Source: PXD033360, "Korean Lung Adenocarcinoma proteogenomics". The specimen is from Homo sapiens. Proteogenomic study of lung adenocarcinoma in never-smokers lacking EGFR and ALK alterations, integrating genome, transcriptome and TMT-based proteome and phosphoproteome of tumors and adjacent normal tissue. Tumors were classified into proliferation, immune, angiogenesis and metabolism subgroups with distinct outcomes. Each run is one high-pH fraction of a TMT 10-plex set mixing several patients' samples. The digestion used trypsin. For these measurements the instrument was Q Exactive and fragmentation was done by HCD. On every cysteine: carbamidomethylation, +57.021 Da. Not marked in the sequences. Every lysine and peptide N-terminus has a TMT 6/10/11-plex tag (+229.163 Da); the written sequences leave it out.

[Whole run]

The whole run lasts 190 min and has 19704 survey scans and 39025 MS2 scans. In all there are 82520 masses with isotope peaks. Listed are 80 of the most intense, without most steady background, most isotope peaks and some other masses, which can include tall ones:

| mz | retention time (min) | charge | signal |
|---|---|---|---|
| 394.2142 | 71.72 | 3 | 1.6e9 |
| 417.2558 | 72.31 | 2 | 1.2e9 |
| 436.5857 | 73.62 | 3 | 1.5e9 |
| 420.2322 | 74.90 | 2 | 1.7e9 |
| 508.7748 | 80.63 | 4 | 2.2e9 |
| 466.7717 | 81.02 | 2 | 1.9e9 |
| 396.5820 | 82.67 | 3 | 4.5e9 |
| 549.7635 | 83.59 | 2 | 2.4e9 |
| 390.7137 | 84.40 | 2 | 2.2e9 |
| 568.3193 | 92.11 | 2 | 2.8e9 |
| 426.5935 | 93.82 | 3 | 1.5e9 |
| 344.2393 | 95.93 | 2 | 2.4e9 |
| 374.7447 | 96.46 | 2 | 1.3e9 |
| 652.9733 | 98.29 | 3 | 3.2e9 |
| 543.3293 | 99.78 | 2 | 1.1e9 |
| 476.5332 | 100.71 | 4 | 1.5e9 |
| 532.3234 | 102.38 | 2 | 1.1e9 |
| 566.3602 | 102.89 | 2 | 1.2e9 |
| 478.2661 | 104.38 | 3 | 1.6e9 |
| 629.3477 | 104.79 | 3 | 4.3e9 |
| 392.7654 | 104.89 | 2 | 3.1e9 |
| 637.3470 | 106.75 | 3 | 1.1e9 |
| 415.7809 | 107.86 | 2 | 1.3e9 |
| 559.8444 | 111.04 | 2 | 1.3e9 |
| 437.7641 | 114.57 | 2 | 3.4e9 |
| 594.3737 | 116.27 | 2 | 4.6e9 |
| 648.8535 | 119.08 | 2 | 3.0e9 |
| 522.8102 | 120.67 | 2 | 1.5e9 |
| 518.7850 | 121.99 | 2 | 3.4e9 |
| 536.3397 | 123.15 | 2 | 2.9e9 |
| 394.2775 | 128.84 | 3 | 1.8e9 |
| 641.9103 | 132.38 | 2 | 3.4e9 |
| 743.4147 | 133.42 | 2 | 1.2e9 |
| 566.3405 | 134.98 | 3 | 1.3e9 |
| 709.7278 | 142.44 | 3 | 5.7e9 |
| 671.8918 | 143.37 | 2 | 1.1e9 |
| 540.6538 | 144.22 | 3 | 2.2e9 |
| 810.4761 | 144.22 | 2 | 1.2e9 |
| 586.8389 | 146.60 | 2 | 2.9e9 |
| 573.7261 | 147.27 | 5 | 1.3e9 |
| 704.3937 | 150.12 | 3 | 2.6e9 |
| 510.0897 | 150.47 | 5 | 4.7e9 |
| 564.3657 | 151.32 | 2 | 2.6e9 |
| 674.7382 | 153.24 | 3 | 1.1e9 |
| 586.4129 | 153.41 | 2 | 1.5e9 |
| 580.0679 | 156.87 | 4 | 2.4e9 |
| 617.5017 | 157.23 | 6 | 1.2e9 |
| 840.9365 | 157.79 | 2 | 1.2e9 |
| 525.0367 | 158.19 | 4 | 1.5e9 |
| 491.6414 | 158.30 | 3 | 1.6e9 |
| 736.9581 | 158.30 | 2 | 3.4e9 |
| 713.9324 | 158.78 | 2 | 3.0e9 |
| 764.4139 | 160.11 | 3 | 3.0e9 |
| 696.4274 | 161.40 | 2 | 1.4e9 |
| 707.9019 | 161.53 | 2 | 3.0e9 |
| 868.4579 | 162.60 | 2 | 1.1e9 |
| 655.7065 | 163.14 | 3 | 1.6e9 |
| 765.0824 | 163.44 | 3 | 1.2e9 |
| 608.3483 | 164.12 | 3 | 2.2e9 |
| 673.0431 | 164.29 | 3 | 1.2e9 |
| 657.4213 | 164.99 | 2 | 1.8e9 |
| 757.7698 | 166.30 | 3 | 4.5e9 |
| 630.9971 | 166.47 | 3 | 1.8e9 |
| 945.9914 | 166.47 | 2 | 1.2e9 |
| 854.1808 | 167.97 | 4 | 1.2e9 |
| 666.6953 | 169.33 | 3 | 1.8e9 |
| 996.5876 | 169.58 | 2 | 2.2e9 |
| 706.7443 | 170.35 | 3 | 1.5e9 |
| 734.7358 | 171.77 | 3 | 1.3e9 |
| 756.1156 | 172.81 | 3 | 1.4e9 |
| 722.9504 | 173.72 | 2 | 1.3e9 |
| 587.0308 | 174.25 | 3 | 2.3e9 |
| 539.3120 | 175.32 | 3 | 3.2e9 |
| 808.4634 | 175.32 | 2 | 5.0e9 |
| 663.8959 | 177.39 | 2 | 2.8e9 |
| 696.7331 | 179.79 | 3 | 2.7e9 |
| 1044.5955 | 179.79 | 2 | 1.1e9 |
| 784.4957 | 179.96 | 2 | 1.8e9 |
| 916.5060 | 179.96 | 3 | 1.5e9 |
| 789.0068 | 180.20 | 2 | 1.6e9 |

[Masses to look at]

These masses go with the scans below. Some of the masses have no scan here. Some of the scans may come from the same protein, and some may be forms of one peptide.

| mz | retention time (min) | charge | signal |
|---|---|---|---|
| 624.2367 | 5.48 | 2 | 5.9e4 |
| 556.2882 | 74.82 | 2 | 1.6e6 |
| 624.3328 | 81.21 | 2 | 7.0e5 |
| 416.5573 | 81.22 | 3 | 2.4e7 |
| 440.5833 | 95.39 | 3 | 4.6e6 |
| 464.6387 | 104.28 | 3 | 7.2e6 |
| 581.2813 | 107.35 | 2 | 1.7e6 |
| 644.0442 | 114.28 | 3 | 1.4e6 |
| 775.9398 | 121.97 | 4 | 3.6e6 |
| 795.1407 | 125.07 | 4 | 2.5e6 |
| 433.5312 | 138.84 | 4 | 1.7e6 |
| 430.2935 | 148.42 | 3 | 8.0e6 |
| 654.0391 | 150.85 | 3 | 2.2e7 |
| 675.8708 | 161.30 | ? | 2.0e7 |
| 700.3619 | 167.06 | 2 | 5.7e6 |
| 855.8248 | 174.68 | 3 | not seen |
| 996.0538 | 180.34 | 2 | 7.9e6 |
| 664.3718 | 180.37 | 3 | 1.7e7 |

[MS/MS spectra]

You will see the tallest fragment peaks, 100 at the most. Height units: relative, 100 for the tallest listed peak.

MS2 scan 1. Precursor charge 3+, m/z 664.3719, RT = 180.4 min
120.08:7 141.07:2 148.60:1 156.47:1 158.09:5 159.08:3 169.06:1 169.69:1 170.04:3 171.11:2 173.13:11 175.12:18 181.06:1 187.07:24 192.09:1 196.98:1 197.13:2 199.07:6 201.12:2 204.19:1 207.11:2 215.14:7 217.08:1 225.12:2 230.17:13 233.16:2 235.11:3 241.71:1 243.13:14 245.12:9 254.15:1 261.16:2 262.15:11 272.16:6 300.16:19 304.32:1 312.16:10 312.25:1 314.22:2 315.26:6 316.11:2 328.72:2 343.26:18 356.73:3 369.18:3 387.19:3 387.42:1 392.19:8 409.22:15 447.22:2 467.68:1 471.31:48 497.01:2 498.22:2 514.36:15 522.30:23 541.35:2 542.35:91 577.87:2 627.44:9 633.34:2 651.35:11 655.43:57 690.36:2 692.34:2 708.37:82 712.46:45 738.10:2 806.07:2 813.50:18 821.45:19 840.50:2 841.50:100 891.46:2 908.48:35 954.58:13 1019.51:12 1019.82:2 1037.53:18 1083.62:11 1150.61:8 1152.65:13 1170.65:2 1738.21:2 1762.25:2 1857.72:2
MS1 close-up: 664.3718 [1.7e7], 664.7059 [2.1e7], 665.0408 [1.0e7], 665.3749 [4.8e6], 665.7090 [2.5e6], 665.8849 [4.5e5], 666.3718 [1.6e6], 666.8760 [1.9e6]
Candidate: LQAIGELESIGELFSR, confident
Protein: Serine-protein kinase ATM (ATM, Q13315)
Identified fragments:
- immonium F, 120.08
- y1-NH3, 158.09
- int. GE-CO, 159.08
- int. GE-H2O, 169.06
- int. IG, 171.11
- int. SI-CO, 173.13
- y1, 175.12
- int. GE, 187.07
- int. ES-H2O, 199.07
- int. SI, 201.12
- int. FS-CO, 207.11
- int. EL-CO, 215.14
- int. ES, 217.08
- int. EL-H2O, 225.12
- tag ion, 230.17
- int. LF-CO, 233.16
- int. FS, 235.11
- int. EL, 243.13
- y2-NH3, 245.12
- int. LF, 261.16
- y2, 262.15
- int. IGE, 300.16
- a1, 315.26
- b1, 343.26
- int. ESIG, 387.19
- y3-NH3, 392.19
- y3, 409.22
- int. GELF, 447.22
- b2, 471.31
- a3, 514.36
- y4, 522.30
- b3, 542.35
- a4, 627.44
- y5-H2O, 633.34
- y5, 651.35
- b4, 655.43
- y6-H2O, 690.36
- y6, 708.37
- b5, 712.46
- a6, 813.50
- y7, 821.45
- b6, 841.50
- y8-NH3, 891.46
- y8, 908.48
- b7, 954.58
- y9-H2O, 1019.51
- y9, 1037.53
- b8, 1083.62
- y10, 1150.61
- b9-H2O, 1152.65
- b9, 1170.65

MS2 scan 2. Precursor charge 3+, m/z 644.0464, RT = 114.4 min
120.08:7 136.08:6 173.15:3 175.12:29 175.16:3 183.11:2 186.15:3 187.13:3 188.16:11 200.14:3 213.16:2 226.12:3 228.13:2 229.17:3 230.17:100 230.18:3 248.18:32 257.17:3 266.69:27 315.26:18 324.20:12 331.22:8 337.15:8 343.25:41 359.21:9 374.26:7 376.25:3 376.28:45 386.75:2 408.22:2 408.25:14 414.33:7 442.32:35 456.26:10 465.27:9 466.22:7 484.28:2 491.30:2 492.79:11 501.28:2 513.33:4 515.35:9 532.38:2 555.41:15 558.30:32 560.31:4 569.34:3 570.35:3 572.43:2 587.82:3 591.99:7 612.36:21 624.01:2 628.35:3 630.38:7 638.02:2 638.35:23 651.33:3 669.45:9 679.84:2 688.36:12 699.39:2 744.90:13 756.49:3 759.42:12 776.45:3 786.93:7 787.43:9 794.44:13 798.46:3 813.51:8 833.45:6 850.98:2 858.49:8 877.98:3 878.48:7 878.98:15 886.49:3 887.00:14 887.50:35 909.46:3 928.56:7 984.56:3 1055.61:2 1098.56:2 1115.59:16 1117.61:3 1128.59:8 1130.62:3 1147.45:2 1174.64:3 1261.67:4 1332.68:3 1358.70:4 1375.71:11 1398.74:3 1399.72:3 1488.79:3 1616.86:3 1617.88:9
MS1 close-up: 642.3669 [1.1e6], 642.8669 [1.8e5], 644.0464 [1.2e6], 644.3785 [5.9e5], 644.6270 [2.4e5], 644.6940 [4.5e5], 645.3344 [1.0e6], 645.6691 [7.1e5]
Candidate: LVINSGNGAVEDRK, fairly confident
Protein: CD44 antigen (CD44, P16070)
Identified fragments:
- int. GAV, 228.13
- tag ion, 230.17
- y2²⁺, 266.69
- a1, 315.26
- y3²⁺, 324.20
- b1, 343.25
- y1, 376.28
- a2, 414.33
- b2, 442.32
- y6-NH3²⁺, 465.27
- y2-NH3, 515.35
- y2, 532.38
- b3, 555.41
- y9²⁺, 587.82
- y3-NH3, 630.38
- b4, 669.45
- y11-NH3²⁺, 679.84
- y11²⁺, 688.36
- y12²⁺, 744.90
- b5, 756.49
- y4-NH3, 759.42
- y4, 776.45
- y13²⁺, 794.44
- b6, 813.51
- y5-NH3, 858.49
- b8, 984.56
- b9, 1055.61
- y8, 1117.61
- y9, 1174.64
- y10, 1261.67
- y11-NH3, 1358.70
- y11, 1375.71
- b12, 1398.74
- y12, 1488.79

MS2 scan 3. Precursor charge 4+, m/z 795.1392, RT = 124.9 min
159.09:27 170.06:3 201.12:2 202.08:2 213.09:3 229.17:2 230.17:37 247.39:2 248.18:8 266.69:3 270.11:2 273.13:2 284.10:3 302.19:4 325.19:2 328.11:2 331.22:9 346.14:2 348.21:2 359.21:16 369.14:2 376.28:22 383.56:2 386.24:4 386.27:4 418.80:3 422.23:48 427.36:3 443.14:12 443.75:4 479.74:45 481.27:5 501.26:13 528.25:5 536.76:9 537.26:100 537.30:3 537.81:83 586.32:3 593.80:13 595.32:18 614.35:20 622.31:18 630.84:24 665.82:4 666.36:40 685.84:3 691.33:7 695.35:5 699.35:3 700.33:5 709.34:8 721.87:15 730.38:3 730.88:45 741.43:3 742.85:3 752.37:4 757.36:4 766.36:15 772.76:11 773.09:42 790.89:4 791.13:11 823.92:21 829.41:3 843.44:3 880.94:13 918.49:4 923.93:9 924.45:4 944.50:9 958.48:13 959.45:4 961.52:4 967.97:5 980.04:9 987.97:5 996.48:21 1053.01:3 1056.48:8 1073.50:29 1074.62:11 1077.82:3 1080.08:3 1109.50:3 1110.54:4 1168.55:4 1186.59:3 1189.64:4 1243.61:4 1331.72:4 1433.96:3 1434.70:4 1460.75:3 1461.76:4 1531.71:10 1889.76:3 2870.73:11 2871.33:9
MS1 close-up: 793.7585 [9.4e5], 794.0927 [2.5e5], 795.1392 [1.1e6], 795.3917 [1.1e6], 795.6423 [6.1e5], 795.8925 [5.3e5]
Candidate: RSASPDDDLGSSNWEAADLGNEERK, confident
Protein: Small acidic protein (SMAP, O00193)
Identified fragments:
- immonium W, 159.09
- int. SN, 202.08
- int. PD, 213.09
- tag ion, 230.17
- y2²⁺, 266.69
- int. PDD, 328.11
- y3²⁺, 331.22
- int. GSSN, 346.14
- y1, 376.28
- b1, 386.27
- b6²⁺, 422.23
- int. PDDD, 443.14
- y5-H2O²⁺, 443.75
- b7²⁺, 479.74
- y6²⁺, 481.27
- b8-H2O²⁺, 528.25
- b8²⁺, 537.26
- y7²⁺, 537.81
- y8-H2O²⁺, 586.32
- b9²⁺, 593.80
- y8²⁺, 595.32
- b4-NH3, 614.35
- b10²⁺, 622.31
- y9²⁺, 630.84
- b11²⁺, 665.82
- y10²⁺, 666.36
- b12-H2O²⁺, 700.33
- b12²⁺, 709.34
- y11-H2O²⁺, 721.87
- y11²⁺, 730.88
- b13-H2O²⁺, 757.36
- b13²⁺, 766.36
- precursor-NH3⁴⁺, 790.89
- precursor-NH3⁴⁺ 13C, 791.13
- y12²⁺, 823.92
- b6, 843.44
- y13²⁺, 880.94
- b15²⁺, 923.93
- y14²⁺, 924.45
- y6-NH3, 944.50
- b7, 958.48
- b16²⁺, 959.45
- y6, 961.52
- y15²⁺, 967.97
- y16-NH3²⁺, 987.97
- y16²⁺, 996.48
- y17²⁺, 1053.01
- b8-NH3, 1056.48
- b8, 1073.50
- y7, 1074.62
- y18²⁺, 1110.54
- b9, 1186.59
- y8, 1189.64
- b10, 1243.61
- y10, 1331.72
- y11, 1460.75
- y11 13C, 1461.76
- b13, 1531.71

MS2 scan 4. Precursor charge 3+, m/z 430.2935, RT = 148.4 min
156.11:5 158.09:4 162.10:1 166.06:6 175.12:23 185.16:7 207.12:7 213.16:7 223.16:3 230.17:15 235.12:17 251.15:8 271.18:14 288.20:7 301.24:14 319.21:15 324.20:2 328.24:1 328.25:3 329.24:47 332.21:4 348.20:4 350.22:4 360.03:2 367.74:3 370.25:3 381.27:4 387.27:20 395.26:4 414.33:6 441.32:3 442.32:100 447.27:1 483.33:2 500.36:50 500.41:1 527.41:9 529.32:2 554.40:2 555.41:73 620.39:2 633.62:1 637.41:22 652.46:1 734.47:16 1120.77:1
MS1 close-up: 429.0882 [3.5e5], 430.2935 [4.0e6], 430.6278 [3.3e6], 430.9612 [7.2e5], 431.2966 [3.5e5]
Candidate: VLIPHLVIR, confident
Protein: Serine-protein kinase ATM (ATM, Q13315)
Identified fragments:
- y1-NH3, 158.09
- y1, 175.12
- int. LV-CO, 185.16
- int. PH-CO, 207.12
- int. LV, 213.16
- int. HL-CO, 223.16
- tag ion, 230.17
- int. PH, 235.12
- int. HL, 251.15
- y2-NH3, 271.18
- y2, 288.20
- a1, 301.24
- y5²⁺, 319.21
- b1, 329.24
- int. IPH, 348.20
- int. HLV, 350.22
- y6²⁺, 367.74
- y3-NH3, 370.25
- y3, 387.27
- b5²⁺, 395.26
- a2, 414.33
- b2, 442.32
- int. PHLV, 447.27
- y4-NH3, 483.33
- y4, 500.36
- a3, 527.41
- b3, 555.41
- y5-NH3, 620.39
- y5, 637.41
- b4, 652.46
- y6, 734.47

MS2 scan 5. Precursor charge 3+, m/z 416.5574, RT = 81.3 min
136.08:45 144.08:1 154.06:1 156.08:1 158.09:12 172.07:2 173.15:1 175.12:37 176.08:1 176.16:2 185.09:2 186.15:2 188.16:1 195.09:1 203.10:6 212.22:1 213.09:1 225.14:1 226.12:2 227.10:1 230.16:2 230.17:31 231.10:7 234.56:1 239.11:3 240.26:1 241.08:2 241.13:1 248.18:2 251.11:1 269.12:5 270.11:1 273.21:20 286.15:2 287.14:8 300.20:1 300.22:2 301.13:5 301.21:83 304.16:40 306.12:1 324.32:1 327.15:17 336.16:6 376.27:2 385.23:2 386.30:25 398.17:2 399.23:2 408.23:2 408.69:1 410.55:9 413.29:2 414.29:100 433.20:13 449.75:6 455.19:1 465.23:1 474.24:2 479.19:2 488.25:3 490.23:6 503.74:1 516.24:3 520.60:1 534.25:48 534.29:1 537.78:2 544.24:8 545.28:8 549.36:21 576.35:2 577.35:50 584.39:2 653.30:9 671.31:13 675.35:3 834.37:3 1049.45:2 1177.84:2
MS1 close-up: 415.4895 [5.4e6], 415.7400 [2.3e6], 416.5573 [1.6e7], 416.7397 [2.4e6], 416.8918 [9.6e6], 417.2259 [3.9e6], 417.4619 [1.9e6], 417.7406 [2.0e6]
Candidate: ALYHTEER, confident
Protein: Inorganic pyrophosphatase 2, mitochondrial (PPA2, Q9H2U2)
Identified fragments:
- immonium Y, 136.08
- y1-NH3, 158.09
- y1, 175.12
- int. TE-CO, 203.10
- int. TE-H2O, 213.09
- tag ion, 230.17
- int. TE, 231.10
- int. HT, 239.11
- a1, 273.21
- y2-H2O, 286.15
- y2-NH3, 287.14
- int. YH, 301.13
- b1, 301.21
- y2, 304.16
- y5-H2O²⁺, 327.15
- y5²⁺, 336.16
- a2, 386.30
- b5-H2O²⁺, 399.23
- b5²⁺, 408.23
- y6-H2O²⁺, 408.69
- precursor-H2O³⁺, 410.55
- b2, 414.29
- y3, 433.20
- y7-H2O²⁺, 465.23
- y4-H2O, 516.24
- y4, 534.25
- a3, 549.36
- b3, 577.35
- y5-H2O, 653.30
- y5, 671.31
- y6, 834.37

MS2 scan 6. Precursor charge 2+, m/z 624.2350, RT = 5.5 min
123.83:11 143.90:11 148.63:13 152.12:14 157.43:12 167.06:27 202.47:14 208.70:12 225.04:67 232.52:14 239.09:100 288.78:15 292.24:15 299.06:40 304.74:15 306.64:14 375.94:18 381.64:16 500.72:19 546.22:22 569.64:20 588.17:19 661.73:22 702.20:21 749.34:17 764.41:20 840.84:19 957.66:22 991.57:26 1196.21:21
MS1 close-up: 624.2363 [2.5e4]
Candidate: none found

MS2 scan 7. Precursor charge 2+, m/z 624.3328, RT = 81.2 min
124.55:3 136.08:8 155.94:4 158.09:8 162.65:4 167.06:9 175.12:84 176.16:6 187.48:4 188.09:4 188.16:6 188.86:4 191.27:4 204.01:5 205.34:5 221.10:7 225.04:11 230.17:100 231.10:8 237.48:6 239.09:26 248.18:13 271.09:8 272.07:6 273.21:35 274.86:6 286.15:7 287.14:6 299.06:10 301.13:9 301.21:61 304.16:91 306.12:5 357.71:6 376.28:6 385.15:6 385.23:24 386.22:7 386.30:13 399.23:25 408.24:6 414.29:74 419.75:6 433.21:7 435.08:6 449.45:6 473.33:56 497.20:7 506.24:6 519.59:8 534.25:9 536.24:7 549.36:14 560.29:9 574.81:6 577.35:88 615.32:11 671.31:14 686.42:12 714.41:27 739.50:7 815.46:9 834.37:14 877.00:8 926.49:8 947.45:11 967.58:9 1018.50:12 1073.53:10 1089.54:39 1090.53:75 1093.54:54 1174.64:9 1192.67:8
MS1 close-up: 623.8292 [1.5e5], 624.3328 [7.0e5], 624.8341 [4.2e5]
The same neutral mass as scan 5, in a different charge state and at about the same time. Shared peaks include that scan's b3, b5²⁺, y1, y2, y3, y4, y5 and y6.
Candidate: ALYHTEER, confident
Protein: Inorganic pyrophosphatase 2, mitochondrial (PPA2, Q9H2U2)
Identified fragments:
- immonium Y, 136.08
- y1-NH3, 158.09
- y1, 175.12
- tag ion, 230.17
- int. TE, 231.10
- a1, 273.21
- y2-H2O, 286.15
- y2-NH3, 287.14
- int. YH, 301.13
- b1, 301.21
- y2, 304.16
- b4²⁺, 357.71
- a2, 386.30
- b5-H2O²⁺, 399.23
- b5²⁺, 408.24
- b2, 414.29
- y3, 433.21
- int. HTEE, 497.20
- y4, 534.25
- a3, 549.36
- b3, 577.35
- precursor-H2O²⁺, 615.32
- y5, 671.31
- a4, 686.42
- b4, 714.41
- b5, 815.46
- y6, 834.37
- b6-H2O, 926.49
- y7, 947.45

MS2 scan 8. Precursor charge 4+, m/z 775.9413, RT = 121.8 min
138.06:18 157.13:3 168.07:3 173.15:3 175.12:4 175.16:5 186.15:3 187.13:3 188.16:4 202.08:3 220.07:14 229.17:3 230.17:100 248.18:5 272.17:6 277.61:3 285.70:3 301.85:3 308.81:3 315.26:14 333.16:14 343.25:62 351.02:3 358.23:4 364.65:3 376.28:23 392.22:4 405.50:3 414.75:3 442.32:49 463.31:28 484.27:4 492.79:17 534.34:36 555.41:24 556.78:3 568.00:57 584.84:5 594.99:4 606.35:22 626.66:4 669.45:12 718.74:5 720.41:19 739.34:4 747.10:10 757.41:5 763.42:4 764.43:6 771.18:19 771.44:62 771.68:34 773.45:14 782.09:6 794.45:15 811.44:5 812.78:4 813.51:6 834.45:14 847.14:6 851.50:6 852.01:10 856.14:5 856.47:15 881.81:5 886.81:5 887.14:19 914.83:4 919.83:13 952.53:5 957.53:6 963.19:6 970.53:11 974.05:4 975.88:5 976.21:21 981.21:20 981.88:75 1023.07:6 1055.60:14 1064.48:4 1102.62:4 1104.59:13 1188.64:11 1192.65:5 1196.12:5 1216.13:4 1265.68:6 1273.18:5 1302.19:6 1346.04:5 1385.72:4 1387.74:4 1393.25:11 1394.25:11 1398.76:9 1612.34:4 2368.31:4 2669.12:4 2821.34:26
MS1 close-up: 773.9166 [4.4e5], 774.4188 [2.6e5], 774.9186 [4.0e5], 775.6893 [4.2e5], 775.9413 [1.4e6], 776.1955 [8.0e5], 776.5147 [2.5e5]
Candidate: LVINSGNGAVEDRKPSGLNGEASK isolated at M+1, confident
Protein: CD44 antigen (CD44, P16070)
Identified fragments:
- int. NS, 202.08
- tag ion, 230.17
- a1, 315.26
- b1, 343.25
- y1, 376.28
- b2, 442.32
- y2, 463.31
- y3, 534.34
- b3, 555.41
- y12³⁺, 568.00
- y13³⁺, 606.35
- b4, 669.45
- y5, 720.41
- precursor-H2O⁴⁺, 771.18
- precursor-NH3⁴⁺, 771.44
- precursor-NH3⁴⁺ 13C, 771.68
- y11²⁺, 773.45
- y19³⁺, 782.09
- b6, 813.51
- y6, 834.45
- y12²⁺, 851.50
- y12²⁺ 13C, 852.01
- b21³⁺, 856.14
- b21³⁺ 13C, 856.47
- y22³⁺, 886.81
- y22³⁺ 13C, 887.14
- y23³⁺, 919.83
- y15²⁺, 1023.07
- b9, 1055.60
- y10, 1188.64
- y21²⁺, 1273.18

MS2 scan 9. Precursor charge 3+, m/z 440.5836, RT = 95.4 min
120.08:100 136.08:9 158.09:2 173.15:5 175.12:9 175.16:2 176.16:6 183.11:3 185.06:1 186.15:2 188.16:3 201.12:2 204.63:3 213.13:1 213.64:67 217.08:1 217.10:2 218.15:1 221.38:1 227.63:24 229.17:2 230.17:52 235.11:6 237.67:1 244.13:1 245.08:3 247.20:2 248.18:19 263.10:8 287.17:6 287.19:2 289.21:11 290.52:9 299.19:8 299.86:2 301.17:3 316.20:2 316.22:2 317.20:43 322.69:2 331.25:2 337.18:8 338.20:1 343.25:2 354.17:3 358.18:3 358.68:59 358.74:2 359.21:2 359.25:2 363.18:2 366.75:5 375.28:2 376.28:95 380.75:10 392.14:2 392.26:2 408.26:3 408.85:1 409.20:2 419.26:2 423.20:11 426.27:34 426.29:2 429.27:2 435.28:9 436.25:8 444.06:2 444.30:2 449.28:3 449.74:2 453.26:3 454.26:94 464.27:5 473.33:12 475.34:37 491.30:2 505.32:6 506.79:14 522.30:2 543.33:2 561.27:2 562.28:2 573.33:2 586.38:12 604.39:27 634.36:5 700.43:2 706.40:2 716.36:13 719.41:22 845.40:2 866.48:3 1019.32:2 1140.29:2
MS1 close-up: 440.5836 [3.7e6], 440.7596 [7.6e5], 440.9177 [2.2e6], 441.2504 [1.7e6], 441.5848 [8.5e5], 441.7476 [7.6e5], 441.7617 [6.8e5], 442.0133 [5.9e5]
Candidate: SHFDEVK, confident
Protein: Serine-protein kinase ATM (ATM, Q13315)
Identified fragments:
- immonium F, 120.08
- int. DE-CO, 217.08
- b2²⁺, 227.63
- tag ion, 230.17
- int. FD-CO, 235.11
- int. DE, 245.08
- int. FD, 263.10
- a1, 289.21
- b3²⁺, 301.17
- b1, 317.20
- b4²⁺, 358.68
- y1-NH3, 359.25
- y1, 376.28
- int. FDE, 392.14
- b5²⁺, 423.20
- a2, 426.27
- b2-H2O, 436.25
- b2, 454.26
- y2, 475.34
- a3, 573.33
- y3-H2O, 586.38
- y3, 604.39
- b4, 716.36
- y4, 719.41
- b5, 845.40
- y5, 866.48

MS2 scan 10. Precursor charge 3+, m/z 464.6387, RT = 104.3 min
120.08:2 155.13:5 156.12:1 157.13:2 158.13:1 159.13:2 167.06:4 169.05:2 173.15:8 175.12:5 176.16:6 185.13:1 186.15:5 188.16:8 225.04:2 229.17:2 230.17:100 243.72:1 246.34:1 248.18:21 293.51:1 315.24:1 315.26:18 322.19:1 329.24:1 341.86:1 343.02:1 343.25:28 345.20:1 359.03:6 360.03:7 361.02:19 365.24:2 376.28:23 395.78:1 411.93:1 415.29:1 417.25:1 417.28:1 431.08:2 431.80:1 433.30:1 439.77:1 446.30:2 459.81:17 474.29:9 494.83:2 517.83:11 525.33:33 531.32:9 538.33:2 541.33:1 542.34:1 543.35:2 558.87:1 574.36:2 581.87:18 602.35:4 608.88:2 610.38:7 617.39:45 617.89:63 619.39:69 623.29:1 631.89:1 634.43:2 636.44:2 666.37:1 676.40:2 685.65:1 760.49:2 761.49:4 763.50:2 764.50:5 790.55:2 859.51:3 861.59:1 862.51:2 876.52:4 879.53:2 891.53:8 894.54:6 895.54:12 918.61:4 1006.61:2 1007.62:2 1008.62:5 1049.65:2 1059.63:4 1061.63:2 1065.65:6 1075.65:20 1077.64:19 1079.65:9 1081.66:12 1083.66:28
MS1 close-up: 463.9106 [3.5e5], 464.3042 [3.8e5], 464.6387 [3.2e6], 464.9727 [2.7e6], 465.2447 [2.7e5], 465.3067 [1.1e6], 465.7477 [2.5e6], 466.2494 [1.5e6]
Candidate: LMGAGKK, fairly confident
Protein: Small acidic protein (SMAP, O00193)
Identified fragments:
- tag ion, 230.17
- a1, 315.26
- b1, 343.25
- y1, 376.28
- y3²⁺, 395.78
- a2, 446.30
- y5²⁺, 459.81
- b2, 474.29
- y6²⁺, 525.33
- b3, 531.32
- a4, 574.36
- b4, 602.35
- y3, 790.55
- y4, 861.59
- y5, 918.61
- y6, 1049.65

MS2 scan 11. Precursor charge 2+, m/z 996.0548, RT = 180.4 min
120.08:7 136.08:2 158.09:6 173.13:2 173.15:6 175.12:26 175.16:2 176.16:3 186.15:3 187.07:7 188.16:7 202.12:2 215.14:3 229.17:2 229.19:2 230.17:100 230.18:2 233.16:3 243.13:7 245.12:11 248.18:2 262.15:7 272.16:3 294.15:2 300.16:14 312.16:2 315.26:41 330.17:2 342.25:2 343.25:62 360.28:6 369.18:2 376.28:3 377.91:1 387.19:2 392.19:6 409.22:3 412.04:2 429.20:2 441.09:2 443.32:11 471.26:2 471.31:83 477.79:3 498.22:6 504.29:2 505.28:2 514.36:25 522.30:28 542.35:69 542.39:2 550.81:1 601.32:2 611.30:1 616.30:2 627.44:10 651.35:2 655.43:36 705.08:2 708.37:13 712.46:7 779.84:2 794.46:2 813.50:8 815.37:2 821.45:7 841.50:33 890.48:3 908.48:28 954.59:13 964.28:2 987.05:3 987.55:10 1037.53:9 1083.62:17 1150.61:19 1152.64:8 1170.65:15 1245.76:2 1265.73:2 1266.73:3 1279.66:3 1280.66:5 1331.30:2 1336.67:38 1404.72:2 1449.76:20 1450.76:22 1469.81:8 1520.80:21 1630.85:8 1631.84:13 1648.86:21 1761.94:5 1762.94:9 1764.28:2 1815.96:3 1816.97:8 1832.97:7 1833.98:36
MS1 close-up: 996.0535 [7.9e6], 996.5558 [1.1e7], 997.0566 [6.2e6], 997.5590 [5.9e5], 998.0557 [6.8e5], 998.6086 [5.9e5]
The same neutral mass as scan 1, at another charge and at about the same time. The peaks in common include that scan's y3, y4, y5, y6, y7, y8, y9 and y10.
Candidate: LQAIGELESIGELFSR, confident
Protein: Serine-protein kinase ATM (ATM, Q13315)
Identified fragments:
- immonium F, 120.08
- y1-NH3, 158.09
- y1, 175.12
- int. GE, 187.07
- int. EL-CO, 215.14
- tag ion, 230.17
- int. EL, 243.13
- y2-NH3, 245.12
- y2, 262.15
- int. IGE, 300.16
- int. LES-H2O, 312.16
- a1, 315.26
- int. LES, 330.17
- b1, 343.25
- int. ESIG, 387.19
- y3-NH3, 392.19
- y3, 409.22
- int. GELE, 429.20
- a2, 443.32
- b2, 471.31
- y4-H2O, 504.29
- y4-NH3, 505.28
- a3, 514.36
- y4, 522.30
- b3, 542.35
- a4, 627.44
- y5, 651.35
- b4, 655.43
- y6, 708.37
- b5, 712.46
- a6, 813.50
- y7, 821.45
- b6, 841.50
- y8-H2O, 890.48
- y8, 908.48
- b7, 954.59
- precursor-H2O²⁺, 987.05
- precursor-NH3²⁺, 987.55
- y9, 1037.53
- b8, 1083.62
- y10, 1150.61
- b9-H2O, 1152.64
- b9, 1170.65
- b10-H2O, 1265.73
- b10-NH3, 1266.73
- y11, 1279.66
- y12, 1336.67
- y13, 1449.76
- y13 13C, 1450.76
- b12, 1469.81
- y14, 1520.80
- y15-H2O, 1630.85
- y15-NH3, 1631.84
- y15, 1648.86

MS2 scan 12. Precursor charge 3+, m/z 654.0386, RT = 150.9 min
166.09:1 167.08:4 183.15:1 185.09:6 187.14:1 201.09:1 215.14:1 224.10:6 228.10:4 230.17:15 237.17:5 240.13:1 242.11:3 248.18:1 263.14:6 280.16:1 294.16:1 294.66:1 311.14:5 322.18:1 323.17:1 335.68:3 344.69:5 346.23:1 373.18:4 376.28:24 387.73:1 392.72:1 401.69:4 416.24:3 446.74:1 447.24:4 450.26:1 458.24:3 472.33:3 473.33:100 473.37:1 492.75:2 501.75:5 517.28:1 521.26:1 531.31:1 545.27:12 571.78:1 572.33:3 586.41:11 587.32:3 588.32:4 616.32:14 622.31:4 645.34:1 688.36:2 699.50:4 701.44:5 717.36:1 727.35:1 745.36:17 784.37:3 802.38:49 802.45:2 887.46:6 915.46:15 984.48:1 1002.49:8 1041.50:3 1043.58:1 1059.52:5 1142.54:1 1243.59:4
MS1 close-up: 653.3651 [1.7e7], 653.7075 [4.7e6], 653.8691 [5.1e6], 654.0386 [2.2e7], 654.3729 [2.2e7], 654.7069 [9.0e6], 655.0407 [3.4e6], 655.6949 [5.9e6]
Candidate: DAEAEGLSGTTLLPK, confident
Protein: Prenylated Rab acceptor protein 1 (RABAC1, Q9UI14)
Identified fragments:
- int. TL-CO, 187.14
- int. AE, 201.09
- int. TL, 215.14
- tag ion, 230.17
- y2²⁺, 237.17
- y1, 376.28
- b2, 416.24
- y2, 473.33
- a3, 517.28
- b3, 545.27
- y3, 586.41
- a4, 588.32
- b4, 616.32
- y4, 699.50
- a5, 717.36
- b5-H2O, 727.35
- b5, 745.36
- b6-H2O, 784.37
- b6, 802.38
- a7, 887.46
- b7, 915.46
- b8-H2O, 984.48
- b8, 1002.49
- b9-H2O, 1041.50
- b9, 1059.52
- b10-H2O, 1142.54

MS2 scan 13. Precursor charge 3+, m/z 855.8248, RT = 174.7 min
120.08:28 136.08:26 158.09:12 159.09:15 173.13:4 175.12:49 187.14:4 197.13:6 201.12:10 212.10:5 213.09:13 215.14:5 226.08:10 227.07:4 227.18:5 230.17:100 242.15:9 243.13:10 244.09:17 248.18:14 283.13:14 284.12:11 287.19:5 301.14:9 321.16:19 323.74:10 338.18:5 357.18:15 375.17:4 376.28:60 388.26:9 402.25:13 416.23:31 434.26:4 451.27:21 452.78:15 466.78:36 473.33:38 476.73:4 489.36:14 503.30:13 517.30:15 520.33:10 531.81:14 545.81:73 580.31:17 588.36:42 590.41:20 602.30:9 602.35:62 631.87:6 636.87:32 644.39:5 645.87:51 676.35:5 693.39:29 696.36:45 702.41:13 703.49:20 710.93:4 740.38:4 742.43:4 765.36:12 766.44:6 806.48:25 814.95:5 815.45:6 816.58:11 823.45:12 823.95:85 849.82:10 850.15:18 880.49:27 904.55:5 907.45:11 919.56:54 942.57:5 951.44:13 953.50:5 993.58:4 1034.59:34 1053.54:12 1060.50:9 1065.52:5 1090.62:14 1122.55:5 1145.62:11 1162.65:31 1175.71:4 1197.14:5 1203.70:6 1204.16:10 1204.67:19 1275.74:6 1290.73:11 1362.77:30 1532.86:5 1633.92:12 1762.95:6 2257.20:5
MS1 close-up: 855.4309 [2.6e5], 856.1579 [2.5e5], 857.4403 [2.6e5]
Candidate: SKEETGISLQDLLLEIYR, confident
Protein: Serine-protein kinase ATM (ATM, Q13315)
Identified fragments:
- immonium Y, 136.08
- y1-NH3, 158.09
- int. IS-CO, 173.13
- y1, 175.12
- int. IS, 201.12
- int. LE-CO, 215.14
- int. LL, 227.18
- tag ion, 230.17
- int. LQ, 242.15
- int. LE, 243.13
- int. QD, 244.09
- y2-NH3, 321.16
- y2, 338.18
- int. LQD, 357.18
- b3²⁺, 402.25
- y3, 451.27
- b4²⁺, 466.78
- b5²⁺, 517.30
- b6²⁺, 545.81
- y4, 580.31
- b7²⁺, 602.35
- b8-H2O²⁺, 636.87
- b8²⁺, 645.87
- y5, 693.39
- b9²⁺, 702.41
- b10²⁺, 766.44
- y6, 806.48
- b11-H2O²⁺, 814.95
- b11-NH3²⁺, 815.45
- b11²⁺, 823.95
- precursor-H2O³⁺, 849.82
- precursor-NH3³⁺, 850.15
- b12²⁺, 880.49
- y7, 919.56
- b14²⁺, 993.58
- y8, 1034.59
- b6, 1090.62
- y9-NH3, 1145.62
- y9, 1162.65
- a7, 1175.71
- b7, 1203.70
- y10, 1275.74
- b8, 1290.73
- y11, 1362.77
- y13, 1532.86
- y14, 1633.92
- y15, 1762.95

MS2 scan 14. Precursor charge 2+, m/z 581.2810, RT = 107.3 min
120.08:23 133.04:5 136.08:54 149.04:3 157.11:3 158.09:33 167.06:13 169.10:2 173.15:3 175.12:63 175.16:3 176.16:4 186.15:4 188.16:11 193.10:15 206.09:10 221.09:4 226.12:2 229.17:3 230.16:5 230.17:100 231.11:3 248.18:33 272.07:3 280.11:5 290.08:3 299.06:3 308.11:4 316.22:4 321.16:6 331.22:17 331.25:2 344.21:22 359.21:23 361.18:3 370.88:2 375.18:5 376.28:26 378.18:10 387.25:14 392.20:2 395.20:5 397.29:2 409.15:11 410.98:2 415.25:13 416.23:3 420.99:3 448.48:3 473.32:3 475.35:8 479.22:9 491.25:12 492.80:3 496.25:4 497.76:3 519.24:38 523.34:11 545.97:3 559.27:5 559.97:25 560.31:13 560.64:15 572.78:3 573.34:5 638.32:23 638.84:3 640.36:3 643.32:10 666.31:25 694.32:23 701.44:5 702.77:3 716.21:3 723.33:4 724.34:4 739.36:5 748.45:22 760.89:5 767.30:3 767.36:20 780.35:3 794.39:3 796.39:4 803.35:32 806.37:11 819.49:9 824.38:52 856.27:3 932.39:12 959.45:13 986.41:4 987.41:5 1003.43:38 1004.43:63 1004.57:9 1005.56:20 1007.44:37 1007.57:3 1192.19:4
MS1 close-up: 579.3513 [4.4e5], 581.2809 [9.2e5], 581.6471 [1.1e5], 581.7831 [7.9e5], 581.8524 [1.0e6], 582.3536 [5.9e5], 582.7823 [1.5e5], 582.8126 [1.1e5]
Candidate: ECFTGYR, confident
Protein: Trimethyllysine dioxygenase, mitochondrial (TMLHE, Q9NVH6)
Identified fragments:
- immonium F, 120.08
- immonium C(cam), 133.04
- immonium Y, 136.08
- y1-H2O, 157.11
- y1-NH3, 158.09
- y1, 175.12
- tag ion, 230.17
- y2-NH3, 321.16
- a1, 331.22
- b1, 359.21
- y3-NH3, 378.18
- y3, 395.20
- int. CFT, 409.15
- y4-NH3, 479.22
- a2, 491.25
- y4, 496.25
- b2, 519.24
- a3, 638.32
- y5, 643.32
- b3, 666.31
- a4, 739.36
- b4, 767.36
- a5, 796.39
- y6, 803.35
- b5-H2O, 806.37
- b5, 824.38

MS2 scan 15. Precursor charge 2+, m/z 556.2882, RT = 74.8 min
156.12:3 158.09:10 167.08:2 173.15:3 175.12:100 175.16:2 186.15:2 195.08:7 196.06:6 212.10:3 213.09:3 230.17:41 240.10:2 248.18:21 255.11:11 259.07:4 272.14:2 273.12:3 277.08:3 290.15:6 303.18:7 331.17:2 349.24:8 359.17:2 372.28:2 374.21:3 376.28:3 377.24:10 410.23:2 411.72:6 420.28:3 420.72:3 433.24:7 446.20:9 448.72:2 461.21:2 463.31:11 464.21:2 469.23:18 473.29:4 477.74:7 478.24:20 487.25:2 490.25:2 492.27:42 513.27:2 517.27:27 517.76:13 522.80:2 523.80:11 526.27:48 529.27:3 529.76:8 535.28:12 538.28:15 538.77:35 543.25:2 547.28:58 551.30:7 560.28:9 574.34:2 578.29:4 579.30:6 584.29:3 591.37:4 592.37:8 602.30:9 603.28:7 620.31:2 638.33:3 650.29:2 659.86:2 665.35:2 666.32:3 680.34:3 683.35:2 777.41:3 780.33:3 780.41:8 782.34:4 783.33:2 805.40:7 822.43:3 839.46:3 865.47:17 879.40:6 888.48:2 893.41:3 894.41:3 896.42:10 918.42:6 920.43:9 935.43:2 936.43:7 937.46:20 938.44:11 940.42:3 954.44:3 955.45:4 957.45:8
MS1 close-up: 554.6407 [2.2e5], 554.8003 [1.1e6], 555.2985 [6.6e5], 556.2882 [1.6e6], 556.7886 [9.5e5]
Candidate: FDSSRDR, fairly confident
Protein: Peptidyl-prolyl cis-trans isomerase FKBP1A (FKBP1A, P62942) (or a close relative)
Identified fragments:
- y1-NH3, 158.09
- y1, 175.12
- tag ion, 230.17
- y2-H2O, 272.14
- y2-NH3, 273.12
- y2, 290.15
- int. SSR, 331.17
- a1, 349.24
- y6-H2O²⁺, 359.17
- b1, 377.24
- b5²⁺, 411.72
- int. DSSR, 446.20
- b6²⁺, 469.23
- b2, 492.27
- precursor-H2O²⁺, 547.28
- a3, 551.30
- b3, 579.30
- y5-H2O, 602.30
- y5-NH3, 603.28
- y5, 620.31
- a4, 638.33
- b4, 666.32
- b5-NH3, 805.40
- b5, 822.43
- b6-NH3, 920.43
- b6, 937.46

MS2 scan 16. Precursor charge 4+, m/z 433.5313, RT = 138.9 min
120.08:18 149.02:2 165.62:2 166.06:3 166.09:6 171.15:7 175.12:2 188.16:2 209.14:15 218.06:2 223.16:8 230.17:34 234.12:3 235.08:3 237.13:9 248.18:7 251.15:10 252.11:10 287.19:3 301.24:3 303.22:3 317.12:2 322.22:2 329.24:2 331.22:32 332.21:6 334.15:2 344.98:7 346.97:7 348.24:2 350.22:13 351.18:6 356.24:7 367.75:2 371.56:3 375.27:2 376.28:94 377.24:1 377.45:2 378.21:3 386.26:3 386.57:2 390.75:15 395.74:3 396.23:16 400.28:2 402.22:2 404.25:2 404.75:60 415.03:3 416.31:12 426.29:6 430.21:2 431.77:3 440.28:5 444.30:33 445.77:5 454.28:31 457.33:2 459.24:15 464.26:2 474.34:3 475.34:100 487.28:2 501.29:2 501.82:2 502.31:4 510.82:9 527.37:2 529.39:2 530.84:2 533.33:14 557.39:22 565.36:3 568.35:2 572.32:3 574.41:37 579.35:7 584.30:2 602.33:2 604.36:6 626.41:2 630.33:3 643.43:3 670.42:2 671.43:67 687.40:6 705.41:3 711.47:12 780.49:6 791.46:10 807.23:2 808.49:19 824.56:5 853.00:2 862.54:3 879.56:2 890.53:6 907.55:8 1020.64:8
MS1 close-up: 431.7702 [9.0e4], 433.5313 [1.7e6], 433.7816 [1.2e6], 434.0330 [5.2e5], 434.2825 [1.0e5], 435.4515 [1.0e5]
Candidate: TILNHVLHVVK, confident
Protein: Serine-protein kinase ATM (ATM, Q13315)
Identified fragments:
- int. HV-CO, 209.14
- int. LH-CO, 223.16
- tag ion, 230.17
- int. HV, 237.13
- int. LH, 251.15
- int. NH, 252.11
- a1, 303.22
- b1, 331.22
- int. HVL, 350.22
- int. NHV, 351.18
- y4²⁺, 356.24
- y1, 376.28
- b8³⁺, 386.57
- b5-H2O²⁺, 395.74
- b5-NH3²⁺, 396.23
- b5²⁺, 404.75
- a2, 416.31
- b2-H2O, 426.29
- b2, 444.30
- b6-NH3²⁺, 445.77
- b6²⁺, 454.28
- y2-H2O, 457.33
- int. LNHV, 464.26
- y2, 475.34
- int. HVLH, 487.28
- b7-H2O²⁺, 501.82
- b7-NH3²⁺, 502.31
- b7²⁺, 510.82
- a3, 529.39
- y7²⁺, 530.84
- b3, 557.39
- y3, 574.41
- b8²⁺, 579.35
- a4, 643.43
- b4, 671.43
- y4, 711.47
- a5, 780.49
- b5-NH3, 791.46
- b5, 808.49
- y5, 824.56
- a6, 879.56
- b6-NH3, 890.53
- b6, 907.55
- b7, 1020.64

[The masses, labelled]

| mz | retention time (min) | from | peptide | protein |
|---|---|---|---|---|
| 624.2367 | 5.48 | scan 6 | unknown | - |
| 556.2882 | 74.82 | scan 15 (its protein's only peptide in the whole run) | FDSSRDR | FKBP1A (or a close relative) (rests on one peptide) |
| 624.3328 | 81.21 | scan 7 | ALYHTEER | PPA2 |
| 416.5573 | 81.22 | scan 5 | ALYHTEER | PPA2 |
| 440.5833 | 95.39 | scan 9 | SHFDEVK | ATM |
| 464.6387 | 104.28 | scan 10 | LMGAGKK | SMAP |
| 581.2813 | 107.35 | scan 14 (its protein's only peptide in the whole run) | ECFTGYR | TMLHE (rests on one peptide) |
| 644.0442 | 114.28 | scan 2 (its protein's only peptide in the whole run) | LVINSGNGAVEDRK | CD44 (rests on one peptide) |
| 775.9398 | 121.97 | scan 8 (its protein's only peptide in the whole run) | LVINSGNGAVEDRKPSGLNGEASK isolated at M+1 | CD44 (rests on one peptide) |
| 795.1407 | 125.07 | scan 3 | RSASPDDDLGSSNWEAADLGNEERK | SMAP |
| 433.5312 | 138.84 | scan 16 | TILNHVLHVVK | ATM |
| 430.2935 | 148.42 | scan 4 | VLIPHLVIR | ATM |
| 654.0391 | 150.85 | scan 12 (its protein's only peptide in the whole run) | DAEAEGLSGTTLLPK | RABAC1 (rests on one peptide) |
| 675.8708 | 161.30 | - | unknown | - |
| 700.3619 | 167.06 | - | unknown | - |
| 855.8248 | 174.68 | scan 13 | SKEETGISLQDLLLEIYR | ATM |
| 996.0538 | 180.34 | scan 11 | LQAIGELESIGELFSR | ATM |
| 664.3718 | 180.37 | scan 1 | LQAIGELESIGELFSR | ATM |

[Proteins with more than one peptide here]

- Scans 1, 4, 9, 11, 13 and 16: 5 peptides of Serine-protein kinase ATM (ATM, Q13315). These scans cover residues 989-999, 1254-1269, 1993-2010 and 2176-2191 of its 3056 residues.
- Scans 2 and 8: 2 peptides of CD44 antigen (CD44, P16070). These scans cover residues 682-705 of its 742 residues.
- Scans 3 and 10: 2 peptides of Small acidic protein (SMAP, O00193). These scans cover residues 14-38 and 44-50 of its 183 residues.